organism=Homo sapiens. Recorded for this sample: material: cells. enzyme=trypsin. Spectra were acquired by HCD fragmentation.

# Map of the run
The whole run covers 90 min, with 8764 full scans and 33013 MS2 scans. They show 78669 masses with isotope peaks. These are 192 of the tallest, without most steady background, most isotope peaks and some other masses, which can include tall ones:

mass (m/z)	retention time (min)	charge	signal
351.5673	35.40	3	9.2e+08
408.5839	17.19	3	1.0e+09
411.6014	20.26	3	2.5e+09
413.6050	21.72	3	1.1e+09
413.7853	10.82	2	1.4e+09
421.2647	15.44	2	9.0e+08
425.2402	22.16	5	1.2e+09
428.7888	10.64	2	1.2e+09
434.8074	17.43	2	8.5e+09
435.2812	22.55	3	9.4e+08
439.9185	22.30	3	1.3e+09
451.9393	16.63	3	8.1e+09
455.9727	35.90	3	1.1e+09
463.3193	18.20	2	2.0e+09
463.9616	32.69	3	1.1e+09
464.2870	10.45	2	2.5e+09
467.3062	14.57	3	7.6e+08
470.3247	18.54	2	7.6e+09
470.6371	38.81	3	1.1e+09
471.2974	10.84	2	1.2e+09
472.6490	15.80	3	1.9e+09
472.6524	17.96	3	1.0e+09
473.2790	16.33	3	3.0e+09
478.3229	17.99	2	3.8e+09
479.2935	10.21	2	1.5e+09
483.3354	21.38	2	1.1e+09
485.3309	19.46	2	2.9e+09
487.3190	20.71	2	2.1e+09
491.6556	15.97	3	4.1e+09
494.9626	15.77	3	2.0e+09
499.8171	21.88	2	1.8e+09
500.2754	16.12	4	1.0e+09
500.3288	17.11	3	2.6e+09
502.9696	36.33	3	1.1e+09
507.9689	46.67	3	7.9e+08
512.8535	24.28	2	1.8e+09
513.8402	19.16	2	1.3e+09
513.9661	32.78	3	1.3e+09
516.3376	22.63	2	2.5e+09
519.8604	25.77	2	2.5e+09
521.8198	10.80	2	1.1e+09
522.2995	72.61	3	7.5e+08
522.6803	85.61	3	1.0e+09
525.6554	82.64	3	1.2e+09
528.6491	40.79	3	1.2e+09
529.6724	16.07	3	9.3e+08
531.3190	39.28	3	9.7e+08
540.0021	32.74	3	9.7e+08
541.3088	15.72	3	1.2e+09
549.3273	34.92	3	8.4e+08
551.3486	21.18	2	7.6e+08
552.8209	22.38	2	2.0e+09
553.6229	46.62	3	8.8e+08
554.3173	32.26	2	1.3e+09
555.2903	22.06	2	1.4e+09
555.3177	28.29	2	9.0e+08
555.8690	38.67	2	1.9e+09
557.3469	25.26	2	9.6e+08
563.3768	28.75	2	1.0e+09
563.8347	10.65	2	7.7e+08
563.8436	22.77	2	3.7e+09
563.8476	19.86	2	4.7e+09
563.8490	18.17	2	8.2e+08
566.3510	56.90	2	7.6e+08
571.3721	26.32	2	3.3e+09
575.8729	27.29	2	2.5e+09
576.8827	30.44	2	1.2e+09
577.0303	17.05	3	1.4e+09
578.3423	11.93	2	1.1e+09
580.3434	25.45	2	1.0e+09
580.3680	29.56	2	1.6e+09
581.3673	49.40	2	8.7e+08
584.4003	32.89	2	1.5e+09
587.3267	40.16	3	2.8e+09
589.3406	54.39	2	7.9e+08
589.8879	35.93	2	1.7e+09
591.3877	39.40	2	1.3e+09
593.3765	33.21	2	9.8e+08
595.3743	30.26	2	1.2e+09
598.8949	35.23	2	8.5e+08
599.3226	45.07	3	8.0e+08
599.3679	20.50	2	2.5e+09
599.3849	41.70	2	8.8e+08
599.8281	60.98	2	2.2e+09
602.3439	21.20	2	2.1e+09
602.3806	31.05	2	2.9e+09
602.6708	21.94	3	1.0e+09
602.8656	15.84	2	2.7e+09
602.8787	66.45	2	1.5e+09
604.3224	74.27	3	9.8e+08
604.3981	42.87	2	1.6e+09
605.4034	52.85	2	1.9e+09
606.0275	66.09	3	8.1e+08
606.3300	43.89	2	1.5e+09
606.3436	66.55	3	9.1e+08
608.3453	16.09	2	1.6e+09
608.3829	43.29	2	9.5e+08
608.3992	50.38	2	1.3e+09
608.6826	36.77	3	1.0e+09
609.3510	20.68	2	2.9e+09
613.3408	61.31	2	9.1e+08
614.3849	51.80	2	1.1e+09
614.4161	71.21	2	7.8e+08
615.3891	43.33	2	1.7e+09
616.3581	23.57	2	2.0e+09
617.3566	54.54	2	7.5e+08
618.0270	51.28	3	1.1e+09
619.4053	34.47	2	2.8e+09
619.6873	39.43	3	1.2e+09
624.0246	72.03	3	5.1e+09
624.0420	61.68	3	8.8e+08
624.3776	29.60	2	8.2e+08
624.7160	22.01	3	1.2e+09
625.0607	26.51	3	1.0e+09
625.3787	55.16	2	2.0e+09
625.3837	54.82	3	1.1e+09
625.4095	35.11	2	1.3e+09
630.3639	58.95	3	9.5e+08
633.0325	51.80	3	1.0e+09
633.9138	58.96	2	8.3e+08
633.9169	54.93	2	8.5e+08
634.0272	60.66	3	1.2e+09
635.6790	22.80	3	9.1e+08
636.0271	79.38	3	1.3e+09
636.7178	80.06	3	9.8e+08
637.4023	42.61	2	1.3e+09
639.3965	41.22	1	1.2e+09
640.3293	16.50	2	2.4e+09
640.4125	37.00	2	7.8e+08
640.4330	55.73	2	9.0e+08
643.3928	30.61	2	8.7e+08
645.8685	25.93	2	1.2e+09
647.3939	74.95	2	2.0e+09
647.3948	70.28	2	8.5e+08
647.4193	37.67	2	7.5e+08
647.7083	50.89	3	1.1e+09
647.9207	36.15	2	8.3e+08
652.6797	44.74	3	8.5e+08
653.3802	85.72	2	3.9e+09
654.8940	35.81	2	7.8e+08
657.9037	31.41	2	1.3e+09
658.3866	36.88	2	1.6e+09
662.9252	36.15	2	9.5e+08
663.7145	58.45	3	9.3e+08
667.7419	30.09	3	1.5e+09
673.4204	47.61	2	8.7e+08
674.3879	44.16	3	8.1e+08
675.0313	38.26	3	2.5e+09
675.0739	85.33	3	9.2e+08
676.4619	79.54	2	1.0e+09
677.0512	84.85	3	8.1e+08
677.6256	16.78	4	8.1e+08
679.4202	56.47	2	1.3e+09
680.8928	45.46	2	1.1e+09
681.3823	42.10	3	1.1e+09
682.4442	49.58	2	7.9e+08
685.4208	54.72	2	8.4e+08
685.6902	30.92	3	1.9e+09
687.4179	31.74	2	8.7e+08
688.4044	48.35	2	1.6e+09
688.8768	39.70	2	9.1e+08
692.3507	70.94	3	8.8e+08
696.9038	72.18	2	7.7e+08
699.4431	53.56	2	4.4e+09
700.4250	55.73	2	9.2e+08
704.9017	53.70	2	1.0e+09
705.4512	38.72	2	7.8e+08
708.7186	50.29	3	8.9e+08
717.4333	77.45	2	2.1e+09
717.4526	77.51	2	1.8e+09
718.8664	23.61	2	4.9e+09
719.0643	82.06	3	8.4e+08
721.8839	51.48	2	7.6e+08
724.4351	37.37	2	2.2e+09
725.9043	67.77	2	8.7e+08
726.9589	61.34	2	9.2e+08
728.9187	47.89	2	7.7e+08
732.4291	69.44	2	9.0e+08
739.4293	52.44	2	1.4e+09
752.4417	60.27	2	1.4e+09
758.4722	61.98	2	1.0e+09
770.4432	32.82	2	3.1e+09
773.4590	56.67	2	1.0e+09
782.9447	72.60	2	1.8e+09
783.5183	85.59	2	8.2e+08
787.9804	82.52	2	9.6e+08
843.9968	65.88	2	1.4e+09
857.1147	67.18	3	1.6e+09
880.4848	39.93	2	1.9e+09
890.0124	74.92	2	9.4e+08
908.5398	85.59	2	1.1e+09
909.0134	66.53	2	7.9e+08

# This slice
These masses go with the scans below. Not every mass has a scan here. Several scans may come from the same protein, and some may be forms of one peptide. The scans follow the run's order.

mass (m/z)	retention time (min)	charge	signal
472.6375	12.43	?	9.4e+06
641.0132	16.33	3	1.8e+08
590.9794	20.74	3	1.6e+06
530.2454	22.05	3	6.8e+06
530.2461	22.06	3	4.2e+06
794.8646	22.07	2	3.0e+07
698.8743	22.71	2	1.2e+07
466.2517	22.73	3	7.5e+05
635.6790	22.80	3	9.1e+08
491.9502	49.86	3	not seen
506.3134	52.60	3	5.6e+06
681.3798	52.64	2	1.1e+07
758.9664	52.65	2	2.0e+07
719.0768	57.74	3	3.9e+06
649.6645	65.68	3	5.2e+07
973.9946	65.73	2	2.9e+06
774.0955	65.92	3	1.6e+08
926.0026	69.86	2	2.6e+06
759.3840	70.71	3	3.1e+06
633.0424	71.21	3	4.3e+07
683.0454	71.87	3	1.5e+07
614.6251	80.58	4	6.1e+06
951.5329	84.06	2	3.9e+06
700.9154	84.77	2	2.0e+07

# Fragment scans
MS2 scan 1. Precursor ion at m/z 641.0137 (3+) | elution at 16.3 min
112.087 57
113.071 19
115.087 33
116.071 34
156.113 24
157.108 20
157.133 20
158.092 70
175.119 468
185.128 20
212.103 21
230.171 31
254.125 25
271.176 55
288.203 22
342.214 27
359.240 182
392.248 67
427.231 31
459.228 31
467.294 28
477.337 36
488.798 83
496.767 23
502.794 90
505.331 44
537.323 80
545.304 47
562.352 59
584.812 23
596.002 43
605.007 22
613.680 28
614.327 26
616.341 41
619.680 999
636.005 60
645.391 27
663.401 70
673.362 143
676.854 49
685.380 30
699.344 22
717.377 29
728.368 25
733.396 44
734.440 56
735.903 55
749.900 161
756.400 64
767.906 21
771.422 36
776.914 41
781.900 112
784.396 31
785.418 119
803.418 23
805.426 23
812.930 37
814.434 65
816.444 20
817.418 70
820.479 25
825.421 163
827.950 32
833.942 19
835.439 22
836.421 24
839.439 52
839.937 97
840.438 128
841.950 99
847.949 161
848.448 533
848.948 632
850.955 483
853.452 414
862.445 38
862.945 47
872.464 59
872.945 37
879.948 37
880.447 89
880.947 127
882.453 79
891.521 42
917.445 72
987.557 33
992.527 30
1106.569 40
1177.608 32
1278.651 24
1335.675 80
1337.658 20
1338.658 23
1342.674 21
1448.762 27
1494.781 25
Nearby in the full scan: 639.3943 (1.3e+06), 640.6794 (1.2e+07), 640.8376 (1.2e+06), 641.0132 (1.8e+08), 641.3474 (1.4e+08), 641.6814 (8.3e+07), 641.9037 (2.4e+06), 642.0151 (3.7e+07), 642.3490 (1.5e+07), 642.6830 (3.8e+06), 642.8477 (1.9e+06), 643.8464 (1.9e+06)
Identified fragments: 112.09 = immonium R-NH3, 157.11 = y1-H2O+, 158.09 = y1-NH3+, 175.12 = y1+, 271.18 = y2-NH3+, 288.20 = y2+, 342.21 = y3-NH3+, 359.24 = y3+, 392.25 = b1+, 427.23 = y9-CH4SO++, 459.23 = y9++, 477.34 = a2+, 502.79 = b7++, 505.33 = b2+, 545.30 = y5+, 562.35 = b3+, 616.34 = y6+, 619.68 = precursor-CH4SO+++, 645.39 = b4-H2O+, 663.40 = b4+, 673.36 = y7+, 717.38 = b12++, 734.44 = b5+, 756.40 = y8-CH4SO+, 781.90 = b13++, 817.42 = b14++, 853.45 = y9-CH4SO+, 917.45 = y9+, 987.56 = b7-NH3+
Peptide candidates:
- (+304.21)-SIGTANRPM(+15.99)GAGEALR	confident, 99%

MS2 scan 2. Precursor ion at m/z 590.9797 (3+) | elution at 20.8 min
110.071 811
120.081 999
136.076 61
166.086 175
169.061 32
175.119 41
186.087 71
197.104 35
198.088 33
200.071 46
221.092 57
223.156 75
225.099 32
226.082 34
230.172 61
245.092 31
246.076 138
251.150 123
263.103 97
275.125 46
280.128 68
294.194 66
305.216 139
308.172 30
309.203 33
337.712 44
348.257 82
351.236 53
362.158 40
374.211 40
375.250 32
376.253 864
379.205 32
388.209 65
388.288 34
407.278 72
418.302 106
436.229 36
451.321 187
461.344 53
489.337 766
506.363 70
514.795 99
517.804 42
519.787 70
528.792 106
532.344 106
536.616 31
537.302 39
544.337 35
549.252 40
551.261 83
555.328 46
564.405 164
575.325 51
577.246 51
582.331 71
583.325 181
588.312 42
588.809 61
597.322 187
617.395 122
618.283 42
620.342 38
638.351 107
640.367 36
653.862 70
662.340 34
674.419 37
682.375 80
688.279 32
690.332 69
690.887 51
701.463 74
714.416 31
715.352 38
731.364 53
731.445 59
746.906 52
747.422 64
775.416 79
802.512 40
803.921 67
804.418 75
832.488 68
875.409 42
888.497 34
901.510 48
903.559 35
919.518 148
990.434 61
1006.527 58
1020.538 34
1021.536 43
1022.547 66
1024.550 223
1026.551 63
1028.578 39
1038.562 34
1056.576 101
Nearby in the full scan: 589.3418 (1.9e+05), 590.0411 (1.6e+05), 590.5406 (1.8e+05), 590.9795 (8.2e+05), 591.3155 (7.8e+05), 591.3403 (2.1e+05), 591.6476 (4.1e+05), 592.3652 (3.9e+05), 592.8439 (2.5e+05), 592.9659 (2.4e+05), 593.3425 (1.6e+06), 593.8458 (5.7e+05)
Identified fragments: 110.07 = immonium H, 120.08 = immonium F, 166.09 = y1+, 186.09 = int. QG, 197.10 = int. SH-CO, 223.16 = int. HL-CO, 225.10 = int. SH, 251.15 = int. HL, 263.10 = y2-NH3+, 275.13 = int. HH, 280.13 = y2+, 305.22 = intact tag, 308.17 = int. HLG, 348.26 = a1+, 362.16 = int. SHH, 376.25 = b1+, 388.21 = int. HHL, 436.23 = int. HLGQ, 461.34 = a2+, 489.34 = b2+, 519.79 = b8-H2O++, 528.79 = b8++, 588.31 = b9-H2O++, 588.81 = b9-NH3++, 597.32 = b9++, 617.40 = b3+, 653.86 = b10++, 674.42 = b4+, 682.38 = b11++, 714.42 = b5-NH3+, 715.35 = y6+, 731.45 = b5+, 832.49 = b6+, 901.51 = b7-H2O+, 919.52 = b7+, 1028.58 = a8+, 1038.56 = b8-H2O+, 1056.58 = b8+
Peptide candidates:
- (+304.21)-AIQGGTSHHLGQNF	confident, 99%

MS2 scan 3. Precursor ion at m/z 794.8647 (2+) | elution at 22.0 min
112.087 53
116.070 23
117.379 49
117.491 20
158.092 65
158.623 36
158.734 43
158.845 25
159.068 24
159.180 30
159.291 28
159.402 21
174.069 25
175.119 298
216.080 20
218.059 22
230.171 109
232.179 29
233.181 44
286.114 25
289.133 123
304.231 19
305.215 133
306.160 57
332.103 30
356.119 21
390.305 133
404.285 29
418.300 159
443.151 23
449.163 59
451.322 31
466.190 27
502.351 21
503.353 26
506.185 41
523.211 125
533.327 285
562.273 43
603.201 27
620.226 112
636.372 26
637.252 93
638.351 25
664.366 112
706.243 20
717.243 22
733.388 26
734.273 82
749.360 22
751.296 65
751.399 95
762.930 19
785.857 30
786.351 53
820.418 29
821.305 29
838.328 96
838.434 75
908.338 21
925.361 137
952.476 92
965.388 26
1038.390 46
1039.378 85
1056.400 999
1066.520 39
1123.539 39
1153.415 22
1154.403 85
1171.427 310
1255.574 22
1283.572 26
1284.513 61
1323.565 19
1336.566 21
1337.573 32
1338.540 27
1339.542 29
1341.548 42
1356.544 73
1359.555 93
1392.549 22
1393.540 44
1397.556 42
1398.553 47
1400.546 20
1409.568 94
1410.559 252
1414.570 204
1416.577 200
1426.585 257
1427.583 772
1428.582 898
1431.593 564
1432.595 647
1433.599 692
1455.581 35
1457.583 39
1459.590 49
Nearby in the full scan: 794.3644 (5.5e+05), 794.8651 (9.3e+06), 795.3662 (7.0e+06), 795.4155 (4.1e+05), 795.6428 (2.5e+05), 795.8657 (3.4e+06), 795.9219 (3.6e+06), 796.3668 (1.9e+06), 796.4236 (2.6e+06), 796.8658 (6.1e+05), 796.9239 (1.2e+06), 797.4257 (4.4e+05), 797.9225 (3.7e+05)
Identified fragments: 112.09 = immonium R-NH3, 158.09 = y1-NH3+, 175.12 = y1+, 286.11 = int. NNG, 289.13 = y2-NH3+, 305.22 = intact tag, 306.16 = y2+, 332.10 = int. NGC(+57.02), 390.31 = a1+, 418.30 = b1+, 449.16 = y3-NH3+, 466.19 = y3+, 506.19 = y4-NH3+, 523.21 = y4+, 533.33 = b2+, 620.23 = y5-NH3+, 636.37 = a3+, 637.25 = y5+, 664.37 = b3+, 733.39 = b4-H2O+, 734.27 = y6-NH3+, 751.30 = y6+, 751.40 = b4+, 785.86 = precursor-H2O++, 786.35 = precursor-NH3++, 820.42 = b5-H2O+, 821.31 = y7-NH3+, 838.33 = y7+, 838.43 = b5+, 908.34 = y8-NH3+, 925.36 = y8+, 952.48 = b6+, 1038.39 = y9-H2O+, 1039.38 = y9-NH3+, 1056.40 = y9+, 1066.52 = b7+, 1123.54 = b8+, 1153.42 = y10-H2O+, 1154.40 = y10-NH3+, 1171.43 = y10+, 1255.57 = a9+, 1283.57 = b9+
Peptide candidates:
- (+304.21)-IDMSSNNGC(+57.02)MR	confident, 99%

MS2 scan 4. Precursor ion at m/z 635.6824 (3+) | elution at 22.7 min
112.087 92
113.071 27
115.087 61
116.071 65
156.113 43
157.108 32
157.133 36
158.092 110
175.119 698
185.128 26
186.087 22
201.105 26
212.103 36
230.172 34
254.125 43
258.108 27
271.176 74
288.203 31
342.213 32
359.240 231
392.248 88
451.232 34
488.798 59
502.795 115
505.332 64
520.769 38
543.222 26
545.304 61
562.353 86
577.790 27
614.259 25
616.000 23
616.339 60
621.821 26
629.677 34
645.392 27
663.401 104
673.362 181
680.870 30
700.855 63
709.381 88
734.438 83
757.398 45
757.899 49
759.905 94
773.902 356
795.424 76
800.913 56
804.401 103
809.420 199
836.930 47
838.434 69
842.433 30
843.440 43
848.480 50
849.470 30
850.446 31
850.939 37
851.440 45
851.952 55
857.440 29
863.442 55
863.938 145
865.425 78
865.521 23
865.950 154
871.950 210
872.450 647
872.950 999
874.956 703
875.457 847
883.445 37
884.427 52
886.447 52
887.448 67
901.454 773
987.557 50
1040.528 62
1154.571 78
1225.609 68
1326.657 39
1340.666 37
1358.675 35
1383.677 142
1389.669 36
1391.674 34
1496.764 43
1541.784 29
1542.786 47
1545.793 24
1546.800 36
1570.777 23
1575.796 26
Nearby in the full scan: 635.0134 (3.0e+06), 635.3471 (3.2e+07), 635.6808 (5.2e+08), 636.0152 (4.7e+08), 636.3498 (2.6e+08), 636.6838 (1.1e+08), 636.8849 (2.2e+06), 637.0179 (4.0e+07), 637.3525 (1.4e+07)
Compared with scan 1, the neutral mass is about 15.99 Da lighter. Shared peaks include that scan's b5+, b7++, y1+, y2+, y3+, y5+, y6+ and y7+. Moved by the same mass, divided by the ion's charge: that scan's b12++ to 709.38, b13++ to 773.90, b14++ to 809.42, y9+ to 901.45, y9++ to 451.23.
Identified fragments: 112.09 = immonium R-NH3, 157.11 = y1-H2O+, 157.13 = int. AL-CO, 158.09 = y1-NH3+, 175.12 = y1+, 185.13 = int. AL, 186.09 = int. AN, 258.11 = int. AGE, 271.18 = y2-NH3+, 288.20 = y2+, 342.21 = y3-NH3+, 359.24 = y3+, 392.25 = b1+, 451.23 = y9++, 502.80 = b7++, 505.33 = b2+, 520.77 = y10-NH3++, 543.22 = int. PMGAGE, 545.30 = y5+, 562.35 = b3+, 577.79 = y11-NH3++, 616.34 = y6+, 621.82 = y12++, 629.68 = precursor-H2O+++, 645.39 = b4-H2O+, 663.40 = b4+, 673.36 = y7+, 680.87 = b11++, 700.86 = y14++, 709.38 = b12++, 734.44 = b5+, 757.40 = y15++, 757.90 = y15++ isotope, 773.90 = b13++, 800.91 = b14-NH3++, 804.40 = y8+, 809.42 = b14++, 848.48 = b6+, 883.45 = y9-H2O+, 884.43 = y9-NH3+, 901.45 = y9+, 987.56 = b7-NH3+, 1040.53 = y10-NH3+, 1154.57 = y11-NH3+, 1225.61 = y12-NH3+, 1326.66 = y13-NH3+, 1383.68 = y14-NH3+, 1496.76 = y15-NH3+, 1546.80 = b13+
Peptide candidates:
- (+304.21)-SIGTANRPMGAGEALR	confident, 99%

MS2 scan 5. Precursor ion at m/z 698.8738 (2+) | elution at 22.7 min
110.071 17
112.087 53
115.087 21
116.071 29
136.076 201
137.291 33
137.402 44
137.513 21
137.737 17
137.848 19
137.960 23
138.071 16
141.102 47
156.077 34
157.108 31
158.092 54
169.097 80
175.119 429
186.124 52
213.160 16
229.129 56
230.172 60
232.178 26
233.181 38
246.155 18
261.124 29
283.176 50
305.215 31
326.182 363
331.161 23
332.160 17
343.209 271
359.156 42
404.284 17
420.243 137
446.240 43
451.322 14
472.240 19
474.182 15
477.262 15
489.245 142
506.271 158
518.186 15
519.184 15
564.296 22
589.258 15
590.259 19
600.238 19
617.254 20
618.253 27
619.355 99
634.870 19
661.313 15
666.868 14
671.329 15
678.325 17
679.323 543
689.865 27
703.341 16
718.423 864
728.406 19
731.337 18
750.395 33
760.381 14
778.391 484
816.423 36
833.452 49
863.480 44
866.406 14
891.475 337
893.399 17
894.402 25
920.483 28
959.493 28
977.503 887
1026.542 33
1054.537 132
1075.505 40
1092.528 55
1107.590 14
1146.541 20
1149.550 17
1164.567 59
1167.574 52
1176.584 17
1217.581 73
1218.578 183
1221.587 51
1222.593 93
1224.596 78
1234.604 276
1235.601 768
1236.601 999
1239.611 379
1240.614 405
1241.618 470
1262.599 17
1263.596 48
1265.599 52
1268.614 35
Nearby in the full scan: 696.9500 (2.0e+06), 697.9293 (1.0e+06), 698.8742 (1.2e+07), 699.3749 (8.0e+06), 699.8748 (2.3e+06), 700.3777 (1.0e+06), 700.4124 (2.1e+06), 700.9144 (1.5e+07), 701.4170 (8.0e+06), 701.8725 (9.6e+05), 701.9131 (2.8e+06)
Identified fragments: 112.09 = immonium R-NH3, 136.08 = immonium Y, 141.10 = int. PA-CO, 157.11 = y1-H2O+, 158.09 = y1-NH3+, 169.10 = int. PA, 175.12 = y1+, 213.16 = int. VI, 229.13 = y2-NH3+, 246.16 = y2+, 261.12 = int. YP, 305.22 = intact tag, 326.18 = y3-NH3+, 332.16 = int. YPA, 343.21 = y3+, 359.16 = int. GSDV, 420.24 = b1+, 477.26 = b2+, 489.25 = y4-NH3+, 506.27 = y4+, 564.30 = b3+, 619.36 = y5+, 661.31 = b4-H2O+, 679.32 = b4+, 689.87 = precursor-H2O++, 718.42 = y6+, 750.40 = a5+, 760.38 = b5-H2O+, 778.39 = b5+, 816.42 = y7-NH3+, 833.45 = y7+, 863.48 = a6+, 891.48 = b6+, 920.48 = y8+, 959.49 = y9-H2O+, 977.50 = y9+, 1026.54 = a7+, 1054.54 = b7+
Peptide candidates:
- (+304.21)-DGSDVIYPAR	confident, 99%

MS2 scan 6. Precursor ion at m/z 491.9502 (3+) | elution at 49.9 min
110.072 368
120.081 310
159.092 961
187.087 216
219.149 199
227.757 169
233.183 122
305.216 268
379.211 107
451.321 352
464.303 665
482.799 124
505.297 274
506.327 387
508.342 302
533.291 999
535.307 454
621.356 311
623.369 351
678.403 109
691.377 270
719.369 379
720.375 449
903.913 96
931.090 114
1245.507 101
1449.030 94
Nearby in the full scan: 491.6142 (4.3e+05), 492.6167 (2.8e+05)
Identified fragments: none made
Peptide candidates: not identified

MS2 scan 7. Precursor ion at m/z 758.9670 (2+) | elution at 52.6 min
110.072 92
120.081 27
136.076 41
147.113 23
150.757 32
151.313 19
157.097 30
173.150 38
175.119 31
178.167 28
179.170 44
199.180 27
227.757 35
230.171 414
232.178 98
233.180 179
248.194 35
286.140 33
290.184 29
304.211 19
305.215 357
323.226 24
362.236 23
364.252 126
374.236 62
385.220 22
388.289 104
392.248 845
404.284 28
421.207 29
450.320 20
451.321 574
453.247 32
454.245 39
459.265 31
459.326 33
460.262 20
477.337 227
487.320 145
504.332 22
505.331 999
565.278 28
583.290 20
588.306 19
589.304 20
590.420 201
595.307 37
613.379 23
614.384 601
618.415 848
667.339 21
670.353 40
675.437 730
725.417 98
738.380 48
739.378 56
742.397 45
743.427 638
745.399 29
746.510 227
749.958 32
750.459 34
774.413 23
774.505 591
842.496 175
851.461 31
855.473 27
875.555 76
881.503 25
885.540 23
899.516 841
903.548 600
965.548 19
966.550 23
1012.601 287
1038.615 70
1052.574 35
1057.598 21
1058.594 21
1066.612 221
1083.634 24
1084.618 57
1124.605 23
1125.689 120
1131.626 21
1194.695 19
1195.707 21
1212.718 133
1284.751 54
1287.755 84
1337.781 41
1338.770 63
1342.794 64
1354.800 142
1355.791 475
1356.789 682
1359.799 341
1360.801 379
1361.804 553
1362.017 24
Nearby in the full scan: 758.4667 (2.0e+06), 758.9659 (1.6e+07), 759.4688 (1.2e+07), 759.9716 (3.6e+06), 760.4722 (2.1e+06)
Identified fragments: 136.08 = immonium Y, 157.10 = int. GV, 286.14 = int. GVE, 305.22 = intact tag, 364.25 = a1+, 392.25 = b1+, 451.32 = y1+, 477.34 = a2+, 487.32 = b2-H2O+, 505.33 = b2+, 590.42 = a3+, 614.38 = y2+, 618.42 = b3+, 675.44 = b4+, 725.42 = y3-H2O+, 743.43 = y3+, 746.51 = a5+, 749.96 = precursor-H2O++, 750.46 = precursor-NH3++, 774.51 = b5+, 842.50 = y4+, 875.56 = a6+, 881.50 = y5-H2O+, 885.54 = b6-H2O+, 899.52 = y5+, 903.55 = b6+, 1012.60 = y6+, 1038.62 = a7+, 1066.61 = b7+, 1125.69 = y7+
Peptide candidates:
- (+304.21)-SLIGVEYK(+304.21)	confident, 99%

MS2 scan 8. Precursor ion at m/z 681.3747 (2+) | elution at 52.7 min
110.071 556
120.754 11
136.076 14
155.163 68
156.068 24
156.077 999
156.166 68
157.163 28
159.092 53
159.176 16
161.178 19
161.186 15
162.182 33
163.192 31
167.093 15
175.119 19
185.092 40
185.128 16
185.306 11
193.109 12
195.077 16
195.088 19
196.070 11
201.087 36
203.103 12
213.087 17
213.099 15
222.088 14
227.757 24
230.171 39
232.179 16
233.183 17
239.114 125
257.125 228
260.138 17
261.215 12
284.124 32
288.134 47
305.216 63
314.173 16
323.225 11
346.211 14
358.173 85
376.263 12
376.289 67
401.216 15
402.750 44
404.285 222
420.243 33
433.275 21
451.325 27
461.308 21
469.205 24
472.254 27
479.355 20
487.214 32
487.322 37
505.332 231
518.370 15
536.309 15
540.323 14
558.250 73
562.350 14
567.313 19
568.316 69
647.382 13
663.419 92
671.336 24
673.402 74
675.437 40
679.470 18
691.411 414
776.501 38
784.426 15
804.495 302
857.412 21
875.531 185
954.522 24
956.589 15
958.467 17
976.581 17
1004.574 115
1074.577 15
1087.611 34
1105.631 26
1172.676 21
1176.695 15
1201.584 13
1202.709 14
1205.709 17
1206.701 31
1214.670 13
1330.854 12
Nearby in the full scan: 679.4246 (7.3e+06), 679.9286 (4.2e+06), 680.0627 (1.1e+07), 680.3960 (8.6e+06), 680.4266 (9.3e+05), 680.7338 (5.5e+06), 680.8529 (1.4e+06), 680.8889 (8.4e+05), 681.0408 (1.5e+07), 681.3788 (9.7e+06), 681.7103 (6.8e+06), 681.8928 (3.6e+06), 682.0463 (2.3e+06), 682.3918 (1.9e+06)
Identified fragments: 110.07 = immonium H, 156.08 = y1+, 159.09 = immonium W, 185.09 = int. TT-H2O, 185.13 = int. LA, 201.09 = int. AE, 203.10 = int. TT, 239.11 = y2-H2O+, 257.13 = y2+, 260.14 = int. TW-CO, 288.13 = int. TW, 305.22 = intact tag, 314.17 = int. LAE, 358.17 = y3+, 376.29 = a1+, 401.22 = int. TWL, 404.29 = b1+, 469.21 = y4-H2O+, 472.25 = int. TWLA, 487.21 = y4+, 487.32 = b2-H2O+, 505.33 = b2+, 558.25 = y5+, 663.42 = a3+, 671.34 = y6+, 673.40 = b3-H2O+, 691.41 = b3+, 776.50 = a4+, 804.50 = b4+, 857.41 = y7+, 875.53 = b5+, 958.47 = y8+, 976.58 = a6+, 1004.57 = b6+, 1087.61 = b7-H2O+, 1105.63 = b7+
Peptide candidates:
- (+304.21)-VTWLAETTH	confident, 99%

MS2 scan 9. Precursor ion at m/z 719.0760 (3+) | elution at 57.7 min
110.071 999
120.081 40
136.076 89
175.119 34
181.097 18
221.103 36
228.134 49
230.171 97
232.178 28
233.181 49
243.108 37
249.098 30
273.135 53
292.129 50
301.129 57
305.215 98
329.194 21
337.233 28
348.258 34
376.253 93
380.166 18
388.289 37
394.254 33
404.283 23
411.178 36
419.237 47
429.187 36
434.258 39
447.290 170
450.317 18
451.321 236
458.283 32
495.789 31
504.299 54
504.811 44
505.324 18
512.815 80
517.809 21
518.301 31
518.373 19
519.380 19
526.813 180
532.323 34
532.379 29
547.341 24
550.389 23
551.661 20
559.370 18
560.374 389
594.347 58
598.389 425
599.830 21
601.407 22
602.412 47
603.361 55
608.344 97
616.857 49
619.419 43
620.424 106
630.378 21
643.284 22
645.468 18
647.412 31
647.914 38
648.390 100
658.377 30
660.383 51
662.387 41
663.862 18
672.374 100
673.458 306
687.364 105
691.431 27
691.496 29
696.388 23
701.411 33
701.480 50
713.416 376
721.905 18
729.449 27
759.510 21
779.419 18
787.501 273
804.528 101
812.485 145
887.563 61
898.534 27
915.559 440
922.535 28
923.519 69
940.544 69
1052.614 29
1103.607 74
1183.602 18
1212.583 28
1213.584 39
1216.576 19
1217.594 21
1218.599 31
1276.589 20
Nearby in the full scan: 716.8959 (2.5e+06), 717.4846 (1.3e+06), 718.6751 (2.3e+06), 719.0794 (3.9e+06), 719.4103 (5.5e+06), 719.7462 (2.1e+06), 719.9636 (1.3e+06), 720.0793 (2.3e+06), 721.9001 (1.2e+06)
Identified fragments: 110.07 = immonium H, 120.08 = immonium F, 136.08 = immonium Y, 228.13 = int. LN, 243.11 = int. NQ, 273.14 = int. HY-CO, 292.13 = int. YQ, 301.13 = int. HY, 305.22 = intact tag, 348.26 = a1+, 376.25 = b1+, 380.17 = int. NQH, 429.19 = int. QHY, 447.29 = b2+, 451.32 = y1+, 517.81 = b7-H2O++, 518.30 = b7-NH3++, 526.81 = b7++, 532.38 = a3+, 560.37 = b3+, 598.39 = y2+, 599.83 = b8-NH3++, 608.34 = b8++, 663.86 = b9-NH3++, 672.37 = b9++, 673.46 = b4+, 696.39 = y3-NH3+, 713.42 = y3+, 721.91 = b10++, 759.51 = a5+, 779.42 = b11++, 787.50 = b5+, 812.49 = y4+, 887.56 = a6+, 898.53 = b6-NH3+, 915.56 = b6+, 923.52 = y5-NH3+, 940.54 = y5+, 1052.61 = b7+, 1103.61 = y6+
Peptide candidates:
- (+304.21)-AALLNQHYQVN(+0.98)FK(+304.21)	confident, 99%

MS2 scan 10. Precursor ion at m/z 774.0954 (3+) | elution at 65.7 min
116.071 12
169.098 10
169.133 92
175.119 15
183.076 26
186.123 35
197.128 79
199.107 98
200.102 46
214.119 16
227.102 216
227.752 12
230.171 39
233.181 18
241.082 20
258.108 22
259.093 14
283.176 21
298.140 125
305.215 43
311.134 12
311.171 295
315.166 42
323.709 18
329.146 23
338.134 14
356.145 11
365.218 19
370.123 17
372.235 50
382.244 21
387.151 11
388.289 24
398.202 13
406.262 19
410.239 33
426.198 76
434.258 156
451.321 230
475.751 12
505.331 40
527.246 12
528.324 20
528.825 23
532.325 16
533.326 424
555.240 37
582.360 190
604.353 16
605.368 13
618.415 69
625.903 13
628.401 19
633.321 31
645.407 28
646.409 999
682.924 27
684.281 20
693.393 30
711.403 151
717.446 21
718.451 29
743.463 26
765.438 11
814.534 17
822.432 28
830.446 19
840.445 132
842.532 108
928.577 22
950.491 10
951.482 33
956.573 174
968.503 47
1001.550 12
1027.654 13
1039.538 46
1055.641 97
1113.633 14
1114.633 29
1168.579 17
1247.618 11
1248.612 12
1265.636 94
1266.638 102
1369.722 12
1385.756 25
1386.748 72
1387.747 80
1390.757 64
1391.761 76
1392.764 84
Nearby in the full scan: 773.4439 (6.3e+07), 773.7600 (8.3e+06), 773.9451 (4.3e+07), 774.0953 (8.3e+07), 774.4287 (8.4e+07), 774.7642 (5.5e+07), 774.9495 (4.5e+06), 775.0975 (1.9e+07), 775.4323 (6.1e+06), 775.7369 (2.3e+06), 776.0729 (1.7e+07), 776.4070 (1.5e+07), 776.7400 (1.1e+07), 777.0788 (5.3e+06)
Identified fragments: 169.13 = int. PV-CO, 186.12 = int. VN-CO, 197.13 = int. PV, 199.11 = int. PE-CO, 200.10 = int. AQ, 214.12 = int. VN, 227.10 = int. PE, 241.08 = int. EE-H2O, 258.11 = int. QE, 259.09 = int. EE, 298.14 = int. PEA, 305.22 = intact tag, 311.13 = int. EAQ-H2O, 311.17 = int. PVN, 329.15 = int. EAQ, 387.15 = int. QEE, 406.26 = a1+, 410.24 = int. PVNV, 426.20 = int. PEAQ, 434.26 = b1+, 451.32 = y1+, 475.75 = y5-H2O++, 505.33 = a2+, 533.33 = b2+, 555.24 = int. PEAQE, 582.36 = y2+, 618.42 = a3+, 628.40 = b3-H2O+, 633.32 = y8++, 646.41 = b3+, 684.28 = int. PEAQEE, 693.39 = y3-H2O+, 711.40 = y3+, 743.46 = b4+, 814.53 = a5+, 822.43 = y4-H2O+, 840.45 = y4+, 842.53 = b5+, 928.58 = a6+, 950.49 = y5-H2O+, 951.48 = y5-NH3+, 956.57 = b6+, 968.50 = y5+, 1039.54 = y6+, 1055.64 = b7+, 1168.58 = y7+, 1247.62 = y8-H2O+, 1248.61 = y8-NH3+, 1265.64 = y8+, 1266.64 = y8+ isotope
Peptide candidates:
- (+304.21)-EVIPVNVPEAQEEMK(+304.21)	confident, 99%

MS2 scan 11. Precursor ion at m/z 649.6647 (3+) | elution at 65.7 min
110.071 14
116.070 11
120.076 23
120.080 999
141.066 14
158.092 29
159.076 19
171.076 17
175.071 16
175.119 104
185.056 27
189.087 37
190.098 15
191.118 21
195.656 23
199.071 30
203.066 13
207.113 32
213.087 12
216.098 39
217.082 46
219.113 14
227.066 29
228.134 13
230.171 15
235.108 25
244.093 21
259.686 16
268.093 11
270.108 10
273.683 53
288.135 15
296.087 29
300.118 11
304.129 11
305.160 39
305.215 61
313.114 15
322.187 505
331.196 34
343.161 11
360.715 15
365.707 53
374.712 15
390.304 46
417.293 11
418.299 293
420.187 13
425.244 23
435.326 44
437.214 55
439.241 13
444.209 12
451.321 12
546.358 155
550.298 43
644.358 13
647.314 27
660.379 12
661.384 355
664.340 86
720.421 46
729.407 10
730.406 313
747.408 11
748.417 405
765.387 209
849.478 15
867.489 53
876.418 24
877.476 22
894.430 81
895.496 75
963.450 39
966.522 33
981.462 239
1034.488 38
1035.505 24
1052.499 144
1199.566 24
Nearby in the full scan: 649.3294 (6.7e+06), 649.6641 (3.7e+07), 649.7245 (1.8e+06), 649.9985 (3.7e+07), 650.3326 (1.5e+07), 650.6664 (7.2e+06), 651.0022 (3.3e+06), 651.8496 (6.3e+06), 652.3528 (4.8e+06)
Identified fragments: 120.08 = immonium F, 141.07 = int. AS-H2O, 158.09 = y1-NH3+, 159.08 = int. AS, 175.07 = int. DS-CO, 175.12 = y1+, 185.06 = int. DS-H2O, 189.09 = int. SE-CO, 199.07 = int. SE-H2O, 203.07 = int. DS, 207.11 = int. SF-CO, 216.10 = int. TN, 217.08 = int. SE, 219.11 = y3++, 228.13 = int. NL, 235.11 = int. SF, 244.09 = int. QD, 305.16 = y2-NH3+, 305.22 = intact tag, 322.19 = y2+, 343.16 = int. NLD, 390.30 = a1+, 418.30 = b1+, 420.19 = y3-NH3+, 437.21 = y3+, 444.21 = int. TNLD, 546.36 = b2+, 550.30 = y4+, 644.36 = b3-NH3+, 647.31 = y5-NH3+, 661.38 = b3+, 664.34 = y5+, 720.42 = a4+, 730.41 = b4-H2O+, 748.42 = b4+, 765.39 = y6+, 876.42 = y7-H2O+, 877.48 = b5-H2O+, 894.43 = y7+, 963.45 = y8-H2O+, 966.52 = b6+, 981.46 = y8+, 1034.49 = y9-H2O+, 1052.50 = y9+, 1199.57 = y10+
Peptide candidates:
- (+304.21)-LQDSFASETNLDFR	confident, 99%

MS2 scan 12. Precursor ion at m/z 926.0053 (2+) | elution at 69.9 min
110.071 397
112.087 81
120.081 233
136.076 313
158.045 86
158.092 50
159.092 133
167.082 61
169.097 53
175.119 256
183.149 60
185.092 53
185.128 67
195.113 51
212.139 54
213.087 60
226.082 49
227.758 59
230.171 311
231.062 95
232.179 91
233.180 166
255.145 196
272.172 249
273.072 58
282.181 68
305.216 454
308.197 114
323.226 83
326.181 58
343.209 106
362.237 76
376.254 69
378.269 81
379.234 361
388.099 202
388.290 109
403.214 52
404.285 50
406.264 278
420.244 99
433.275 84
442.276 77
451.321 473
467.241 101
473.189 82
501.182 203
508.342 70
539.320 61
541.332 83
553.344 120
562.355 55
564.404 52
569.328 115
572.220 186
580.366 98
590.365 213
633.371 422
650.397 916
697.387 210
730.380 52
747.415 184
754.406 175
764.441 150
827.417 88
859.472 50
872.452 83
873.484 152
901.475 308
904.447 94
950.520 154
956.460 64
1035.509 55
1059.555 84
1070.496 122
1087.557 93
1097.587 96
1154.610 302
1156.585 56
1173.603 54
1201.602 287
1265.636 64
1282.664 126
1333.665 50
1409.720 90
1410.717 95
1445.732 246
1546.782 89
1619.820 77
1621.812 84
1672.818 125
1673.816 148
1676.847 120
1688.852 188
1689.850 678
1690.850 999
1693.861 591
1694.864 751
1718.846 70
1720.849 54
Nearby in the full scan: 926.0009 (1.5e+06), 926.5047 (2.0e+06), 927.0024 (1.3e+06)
Identified fragments: 112.09 = immonium R-NH3, 120.08 = immonium F, 136.08 = immonium Y, 158.09 = y1-NH3+, 159.09 = immonium W, 175.12 = y1+, 255.15 = y2-NH3+, 272.17 = y2+, 282.18 = int. PLA, 305.22 = intact tag, 308.20 = int. PPL, 326.18 = y3-NH3+, 343.21 = y3+, 378.27 = a1+, 379.23 = int. PPLA, 406.26 = b1+, 541.33 = a2+, 553.34 = y5+, 569.33 = b2+, 633.37 = y6-NH3+, 650.40 = y6+, 697.39 = b3+, 747.42 = y7-NH3+, 754.41 = b4+, 764.44 = y7+, 873.48 = a5+, 901.48 = b5+, 950.52 = y8+, 1059.56 = a6+, 1087.56 = b6+, 1097.59 = y9+, 1154.61 = y10+, 1173.60 = a7+, 1201.60 = b7+, 1265.64 = y11-NH3+, 1282.66 = y11+, 1445.73 = y12+
Peptide candidates:
- (+304.21)-TYQGFWNPPLAPR	probable, 90%

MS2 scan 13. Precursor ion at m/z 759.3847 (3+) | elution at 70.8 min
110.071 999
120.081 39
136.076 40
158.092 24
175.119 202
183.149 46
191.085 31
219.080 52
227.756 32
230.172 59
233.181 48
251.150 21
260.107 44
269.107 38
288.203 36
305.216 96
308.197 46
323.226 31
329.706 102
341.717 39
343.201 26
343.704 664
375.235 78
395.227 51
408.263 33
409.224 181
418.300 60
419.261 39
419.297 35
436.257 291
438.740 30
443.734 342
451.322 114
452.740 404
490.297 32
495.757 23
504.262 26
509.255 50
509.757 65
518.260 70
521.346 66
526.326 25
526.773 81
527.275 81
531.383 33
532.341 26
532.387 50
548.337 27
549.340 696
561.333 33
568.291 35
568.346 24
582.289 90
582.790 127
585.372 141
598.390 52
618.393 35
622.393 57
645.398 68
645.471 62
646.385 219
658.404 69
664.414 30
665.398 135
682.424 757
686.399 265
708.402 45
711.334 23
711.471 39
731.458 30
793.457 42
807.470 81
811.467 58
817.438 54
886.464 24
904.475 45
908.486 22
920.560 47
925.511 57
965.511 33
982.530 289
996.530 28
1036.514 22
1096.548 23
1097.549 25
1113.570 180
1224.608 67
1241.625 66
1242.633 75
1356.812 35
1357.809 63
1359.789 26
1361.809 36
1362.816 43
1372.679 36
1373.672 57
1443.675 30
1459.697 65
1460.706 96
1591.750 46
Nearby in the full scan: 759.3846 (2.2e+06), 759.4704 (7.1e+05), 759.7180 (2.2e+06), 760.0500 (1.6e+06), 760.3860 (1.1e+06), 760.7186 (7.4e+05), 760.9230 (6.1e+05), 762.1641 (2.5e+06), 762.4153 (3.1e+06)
Identified fragments: 110.07 = immonium H, 158.09 = y1-NH3+, 175.12 = y1+, 191.09 = int. MS-CO, 219.08 = int. MS, 251.15 = int. IH, 260.11 = int. MQ, 269.11 = int. HM, 288.20 = y2+, 305.22 = intact tag, 308.20 = int. PPI, 341.72 = y6++, 343.70 = b3++, 375.24 = y3+, 395.23 = int. PPIS, 408.26 = a1+, 409.22 = b4++, 436.26 = b1+, 443.73 = b5-H2O++, 452.74 = b5++, 509.26 = b6-H2O++, 518.26 = b6++, 521.35 = a2+, 549.34 = b2+, 568.35 = y5-NH3+, 582.29 = b7++, 582.79 = b7++ isotope, 585.37 = y5+, 658.40 = a3+, 664.41 = y6-H2O+, 665.40 = y6-NH3+, 682.42 = y6+, 686.40 = b3+, 793.46 = y7-H2O+, 811.47 = y7+, 817.44 = b4+, 886.46 = b5-H2O+, 904.48 = b5+, 908.49 = y8-NH3+, 925.51 = y8+, 965.51 = y9-NH3+, 982.53 = y9+, 1096.55 = y10-NH3+, 1097.55 = y10-NH3+ isotope, 1113.57 = y10+, 1224.61 = y11-NH3+, 1241.63 = y11+, 1242.63 = y11+ isotope, 1372.68 = y12+, 1373.67 = y12+ isotope, 1459.70 = y13+, 1460.71 = y13+ isotope
Peptide candidates:
- (+304.21)-MIHMSMQMGNEPPISLR	confident, 99%

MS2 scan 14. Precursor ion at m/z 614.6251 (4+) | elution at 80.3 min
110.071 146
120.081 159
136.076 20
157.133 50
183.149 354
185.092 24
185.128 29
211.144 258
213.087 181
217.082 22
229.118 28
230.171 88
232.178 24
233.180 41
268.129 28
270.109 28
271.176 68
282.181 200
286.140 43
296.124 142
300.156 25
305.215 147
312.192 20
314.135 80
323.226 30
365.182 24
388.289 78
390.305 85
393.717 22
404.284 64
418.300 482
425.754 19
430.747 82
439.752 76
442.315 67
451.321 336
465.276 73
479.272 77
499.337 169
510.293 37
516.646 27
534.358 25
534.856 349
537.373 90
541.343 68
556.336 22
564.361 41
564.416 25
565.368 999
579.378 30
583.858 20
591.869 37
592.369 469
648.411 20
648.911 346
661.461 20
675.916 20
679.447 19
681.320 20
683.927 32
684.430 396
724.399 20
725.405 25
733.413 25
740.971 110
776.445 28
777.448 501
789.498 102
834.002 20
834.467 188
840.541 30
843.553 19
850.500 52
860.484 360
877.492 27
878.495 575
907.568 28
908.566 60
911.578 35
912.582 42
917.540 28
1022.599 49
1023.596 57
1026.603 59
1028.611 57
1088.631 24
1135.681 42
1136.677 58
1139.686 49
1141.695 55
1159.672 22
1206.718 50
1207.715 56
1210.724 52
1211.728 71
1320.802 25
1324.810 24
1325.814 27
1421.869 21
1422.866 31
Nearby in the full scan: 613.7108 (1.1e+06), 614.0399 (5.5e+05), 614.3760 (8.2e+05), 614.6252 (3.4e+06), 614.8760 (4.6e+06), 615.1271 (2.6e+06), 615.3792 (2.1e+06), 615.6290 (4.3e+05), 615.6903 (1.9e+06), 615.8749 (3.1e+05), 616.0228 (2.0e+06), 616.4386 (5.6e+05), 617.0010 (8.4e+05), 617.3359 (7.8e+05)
Identified fragments: 120.08 = immonium F, 157.13 = int. LA-CO, 183.15 = int. PL-CO, 185.09 = int. PD-CO, 185.13 = int. LA, 211.14 = int. PL, 213.09 = int. PD, 217.08 = int. DT, 229.12 = int. LD, 282.18 = int. PLA, 296.12 = int. PDT-H2O, 300.16 = int. ALD, 305.22 = intact tag, 312.19 = int. TPL, 314.14 = int. PDT, 390.31 = a1+, 418.30 = b1+, 442.32 = y2++, 451.32 = y1+, 499.34 = y3++, 510.29 = int. PLALD, 534.86 = y4++, 537.37 = a2+, 565.37 = b2+, 583.86 = y5-NH3++, 592.37 = y5++, 648.91 = y6++, 675.92 = y7-NH3++, 684.43 = y7++, 733.41 = int. DANK(+304.21), 740.97 = y8++, 777.45 = b4+, 789.50 = y9++, 850.50 = a5+, 860.48 = b5-H2O+, 878.50 = b5+, 1088.63 = b7+, 1159.67 = b8+
Peptide candidates:
- (+304.21)-LFPDTPLALDANK(+304.21)K(+304.21)	confident, 99%

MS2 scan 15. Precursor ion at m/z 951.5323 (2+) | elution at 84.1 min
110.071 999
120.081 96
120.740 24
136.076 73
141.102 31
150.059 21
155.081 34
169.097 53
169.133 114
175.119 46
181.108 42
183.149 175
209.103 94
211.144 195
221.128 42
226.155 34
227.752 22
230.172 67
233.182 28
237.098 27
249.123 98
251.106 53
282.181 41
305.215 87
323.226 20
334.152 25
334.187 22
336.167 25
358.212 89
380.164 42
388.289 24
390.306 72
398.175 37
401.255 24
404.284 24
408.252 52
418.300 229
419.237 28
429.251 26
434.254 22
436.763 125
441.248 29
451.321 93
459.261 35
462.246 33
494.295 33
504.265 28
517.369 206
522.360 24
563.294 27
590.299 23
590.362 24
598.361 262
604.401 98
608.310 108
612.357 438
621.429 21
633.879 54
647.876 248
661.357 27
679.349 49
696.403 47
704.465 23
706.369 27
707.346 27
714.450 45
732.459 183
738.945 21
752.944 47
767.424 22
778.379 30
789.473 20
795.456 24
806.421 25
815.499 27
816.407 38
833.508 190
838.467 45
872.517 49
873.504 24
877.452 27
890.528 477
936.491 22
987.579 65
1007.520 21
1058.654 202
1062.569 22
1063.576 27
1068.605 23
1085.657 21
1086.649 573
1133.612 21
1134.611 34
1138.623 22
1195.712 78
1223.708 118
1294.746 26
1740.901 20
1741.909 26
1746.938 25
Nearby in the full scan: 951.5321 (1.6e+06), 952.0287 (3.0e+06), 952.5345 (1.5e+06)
Identified fragments: 110.07 = immonium H, 120.08 = immonium F, 141.10 = int. AP-CO, 150.06 = y1+, 155.08 = int. GP, 169.10 = int. AP, 181.11 = int. HA-CO, 183.15 = int. PI-CO, 209.10 = int. HA, 211.14 = int. PI, 221.13 = int. FT-CO, 249.12 = int. FT, 251.11 = y2+, 282.18 = int. API, 305.22 = intact tag, 334.19 = int. PVH, 358.21 = int. PIF, 380.16 = y3-H2O+, 390.31 = a1+, 398.18 = y3+, 418.30 = b1+, 429.25 = int. APIF, 459.26 = int. PIFT, 517.37 = b2+, 590.30 = y5-H2O+, 604.40 = b3+, 608.31 = y5+, 612.36 = b9++, 647.88 = b10++, 679.35 = y6+, 696.40 = b11++, 704.47 = a4+, 714.45 = b4-H2O+, 732.46 = b4+, 752.94 = b12++, 815.50 = b5-H2O+, 816.41 = y7+, 833.51 = b5+, 872.52 = b6-H2O+, 873.50 = b6-NH3+, 890.53 = b6+, 987.58 = b7+, 1058.65 = a8+, 1086.65 = b8+, 1195.71 = a9+, 1223.71 = b9+, 1294.75 = b10+
Peptide candidates:
- (+304.21)-LVSQTGPVHAPIFTM	confident, 99%

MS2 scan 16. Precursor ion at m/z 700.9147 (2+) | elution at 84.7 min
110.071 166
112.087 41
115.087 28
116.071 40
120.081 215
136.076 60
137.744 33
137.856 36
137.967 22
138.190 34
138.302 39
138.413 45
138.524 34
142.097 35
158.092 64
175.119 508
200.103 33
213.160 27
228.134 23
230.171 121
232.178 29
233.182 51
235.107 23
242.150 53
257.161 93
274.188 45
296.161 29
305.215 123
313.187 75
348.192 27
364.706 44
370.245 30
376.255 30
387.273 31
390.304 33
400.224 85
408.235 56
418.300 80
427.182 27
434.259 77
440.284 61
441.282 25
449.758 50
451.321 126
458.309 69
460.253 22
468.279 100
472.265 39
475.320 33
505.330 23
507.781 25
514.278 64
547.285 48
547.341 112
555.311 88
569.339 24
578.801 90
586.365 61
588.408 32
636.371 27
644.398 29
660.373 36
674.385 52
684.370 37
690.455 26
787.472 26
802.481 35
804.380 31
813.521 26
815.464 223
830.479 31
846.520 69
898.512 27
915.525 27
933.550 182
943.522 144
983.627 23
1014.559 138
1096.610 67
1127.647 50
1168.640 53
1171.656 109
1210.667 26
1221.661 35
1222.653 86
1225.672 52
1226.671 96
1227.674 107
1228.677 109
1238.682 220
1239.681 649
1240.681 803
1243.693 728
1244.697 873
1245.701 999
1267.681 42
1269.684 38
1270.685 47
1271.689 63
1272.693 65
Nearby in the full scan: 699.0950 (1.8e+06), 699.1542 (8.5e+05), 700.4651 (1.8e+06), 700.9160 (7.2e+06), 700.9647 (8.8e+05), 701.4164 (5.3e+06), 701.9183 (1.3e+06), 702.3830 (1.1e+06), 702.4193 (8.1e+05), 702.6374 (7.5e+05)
Identified fragments: 112.09 = immonium R-NH3, 120.08 = immonium F, 136.08 = immonium Y, 158.09 = y1-NH3+, 175.12 = y1+, 257.16 = y2-NH3+, 274.19 = y2+, 305.22 = intact tag, 313.19 = int. IQA, 348.19 = int. SFI, 370.25 = y3-NH3+, 387.27 = y3+, 440.28 = a1+, 441.28 = y4-NH3+, 458.31 = y4+, 460.25 = int. FIQA, 468.28 = b1+, 555.31 = b2+, 569.34 = y5-NH3+, 586.37 = y5+, 674.39 = a3+, 684.37 = b3-H2O+, 787.47 = a4+, 815.46 = b4+, 846.52 = y7+, 915.53 = a5+, 933.55 = y8+, 943.52 = b5+, 1014.56 = b6+, 1127.65 = b7+
Peptide candidates:
- (+304.21)-YSFIQALVR	confident, 99%

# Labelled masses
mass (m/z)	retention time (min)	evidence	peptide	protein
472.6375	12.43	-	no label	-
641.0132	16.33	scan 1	(+304.21)-SIGTANRPM(+15.99)GAGEALR	ILF3
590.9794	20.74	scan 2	(+304.21)-AIQGGTSHHLGQNF	EPRS1
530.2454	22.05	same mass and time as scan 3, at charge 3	(+304.21)-IDMSSNNGC(+57.02)MR	EPRS1
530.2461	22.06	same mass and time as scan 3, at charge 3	(+304.21)-IDMSSNNGC(+57.02)MR	EPRS1
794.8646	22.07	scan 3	(+304.21)-IDMSSNNGC(+57.02)MR	EPRS1
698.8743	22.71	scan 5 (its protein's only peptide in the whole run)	(+304.21)-DGSDVIYPAR	DNAJB1 (rests on one peptide)
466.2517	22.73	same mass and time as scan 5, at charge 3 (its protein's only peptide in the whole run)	(+304.21)-DGSDVIYPAR	DNAJB1 (rests on one peptide)
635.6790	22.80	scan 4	(+304.21)-SIGTANRPMGAGEALR	ILF3
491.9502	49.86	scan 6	no label	-
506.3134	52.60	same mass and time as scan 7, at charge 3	(+304.21)-SLIGVEYK(+304.21)	EPRS1
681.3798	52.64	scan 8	(+304.21)-VTWLAETTH	EPRS1
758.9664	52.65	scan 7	(+304.21)-SLIGVEYK(+304.21)	EPRS1
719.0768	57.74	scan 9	(+304.21)-AALLNQHYQVN(+0.98)FK(+304.21)	EPRS1
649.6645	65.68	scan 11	(+304.21)-LQDSFASETNLDFR	NUP205
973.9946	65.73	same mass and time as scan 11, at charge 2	(+304.21)-LQDSFASETNLDFR	NUP205
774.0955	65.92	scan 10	(+304.21)-EVIPVNVPEAQEEMK(+304.21)	EPRS1
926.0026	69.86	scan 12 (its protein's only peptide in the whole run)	(+304.21)-TYQGFWNPPLAPR	PTPRK (rests on one peptide)
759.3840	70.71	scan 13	(+304.21)-MIHMSMQMGNEPPISLR	NUP205
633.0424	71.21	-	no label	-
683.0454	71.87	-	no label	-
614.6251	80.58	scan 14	(+304.21)-LFPDTPLALDANK(+304.21)K(+304.21)	ILF3
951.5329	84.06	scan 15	(+304.21)-LVSQTGPVHAPIFTM	ILF3
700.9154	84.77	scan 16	(+304.21)-YSFIQALVR	NUP205

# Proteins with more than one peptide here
- Scans 1, 4, 14 and 15: 3 peptides of Interleukin enhancer-binding factor 3 (ILF3, Q12906). These scans cover residues 258-273, 420-434 and 588-601 of its 894 residues.
- Scans 2, 3, 7, 8, 9 and 10: 6 peptides of Bifunctional glutamate/proline--tRNA ligase (EPRS1, P07814). These scans cover residues 217-229, 342-352, 514-528, 607-615, 944-951 and 1235-1248 of its 1512 residues.
- Scans 11, 13 and 16: 3 peptides of Nuclear pore complex protein Nup205 (NUP205, Q92621). These scans cover residues 420-436, 1936-1949 and 1993-2001 of its 2012 residues.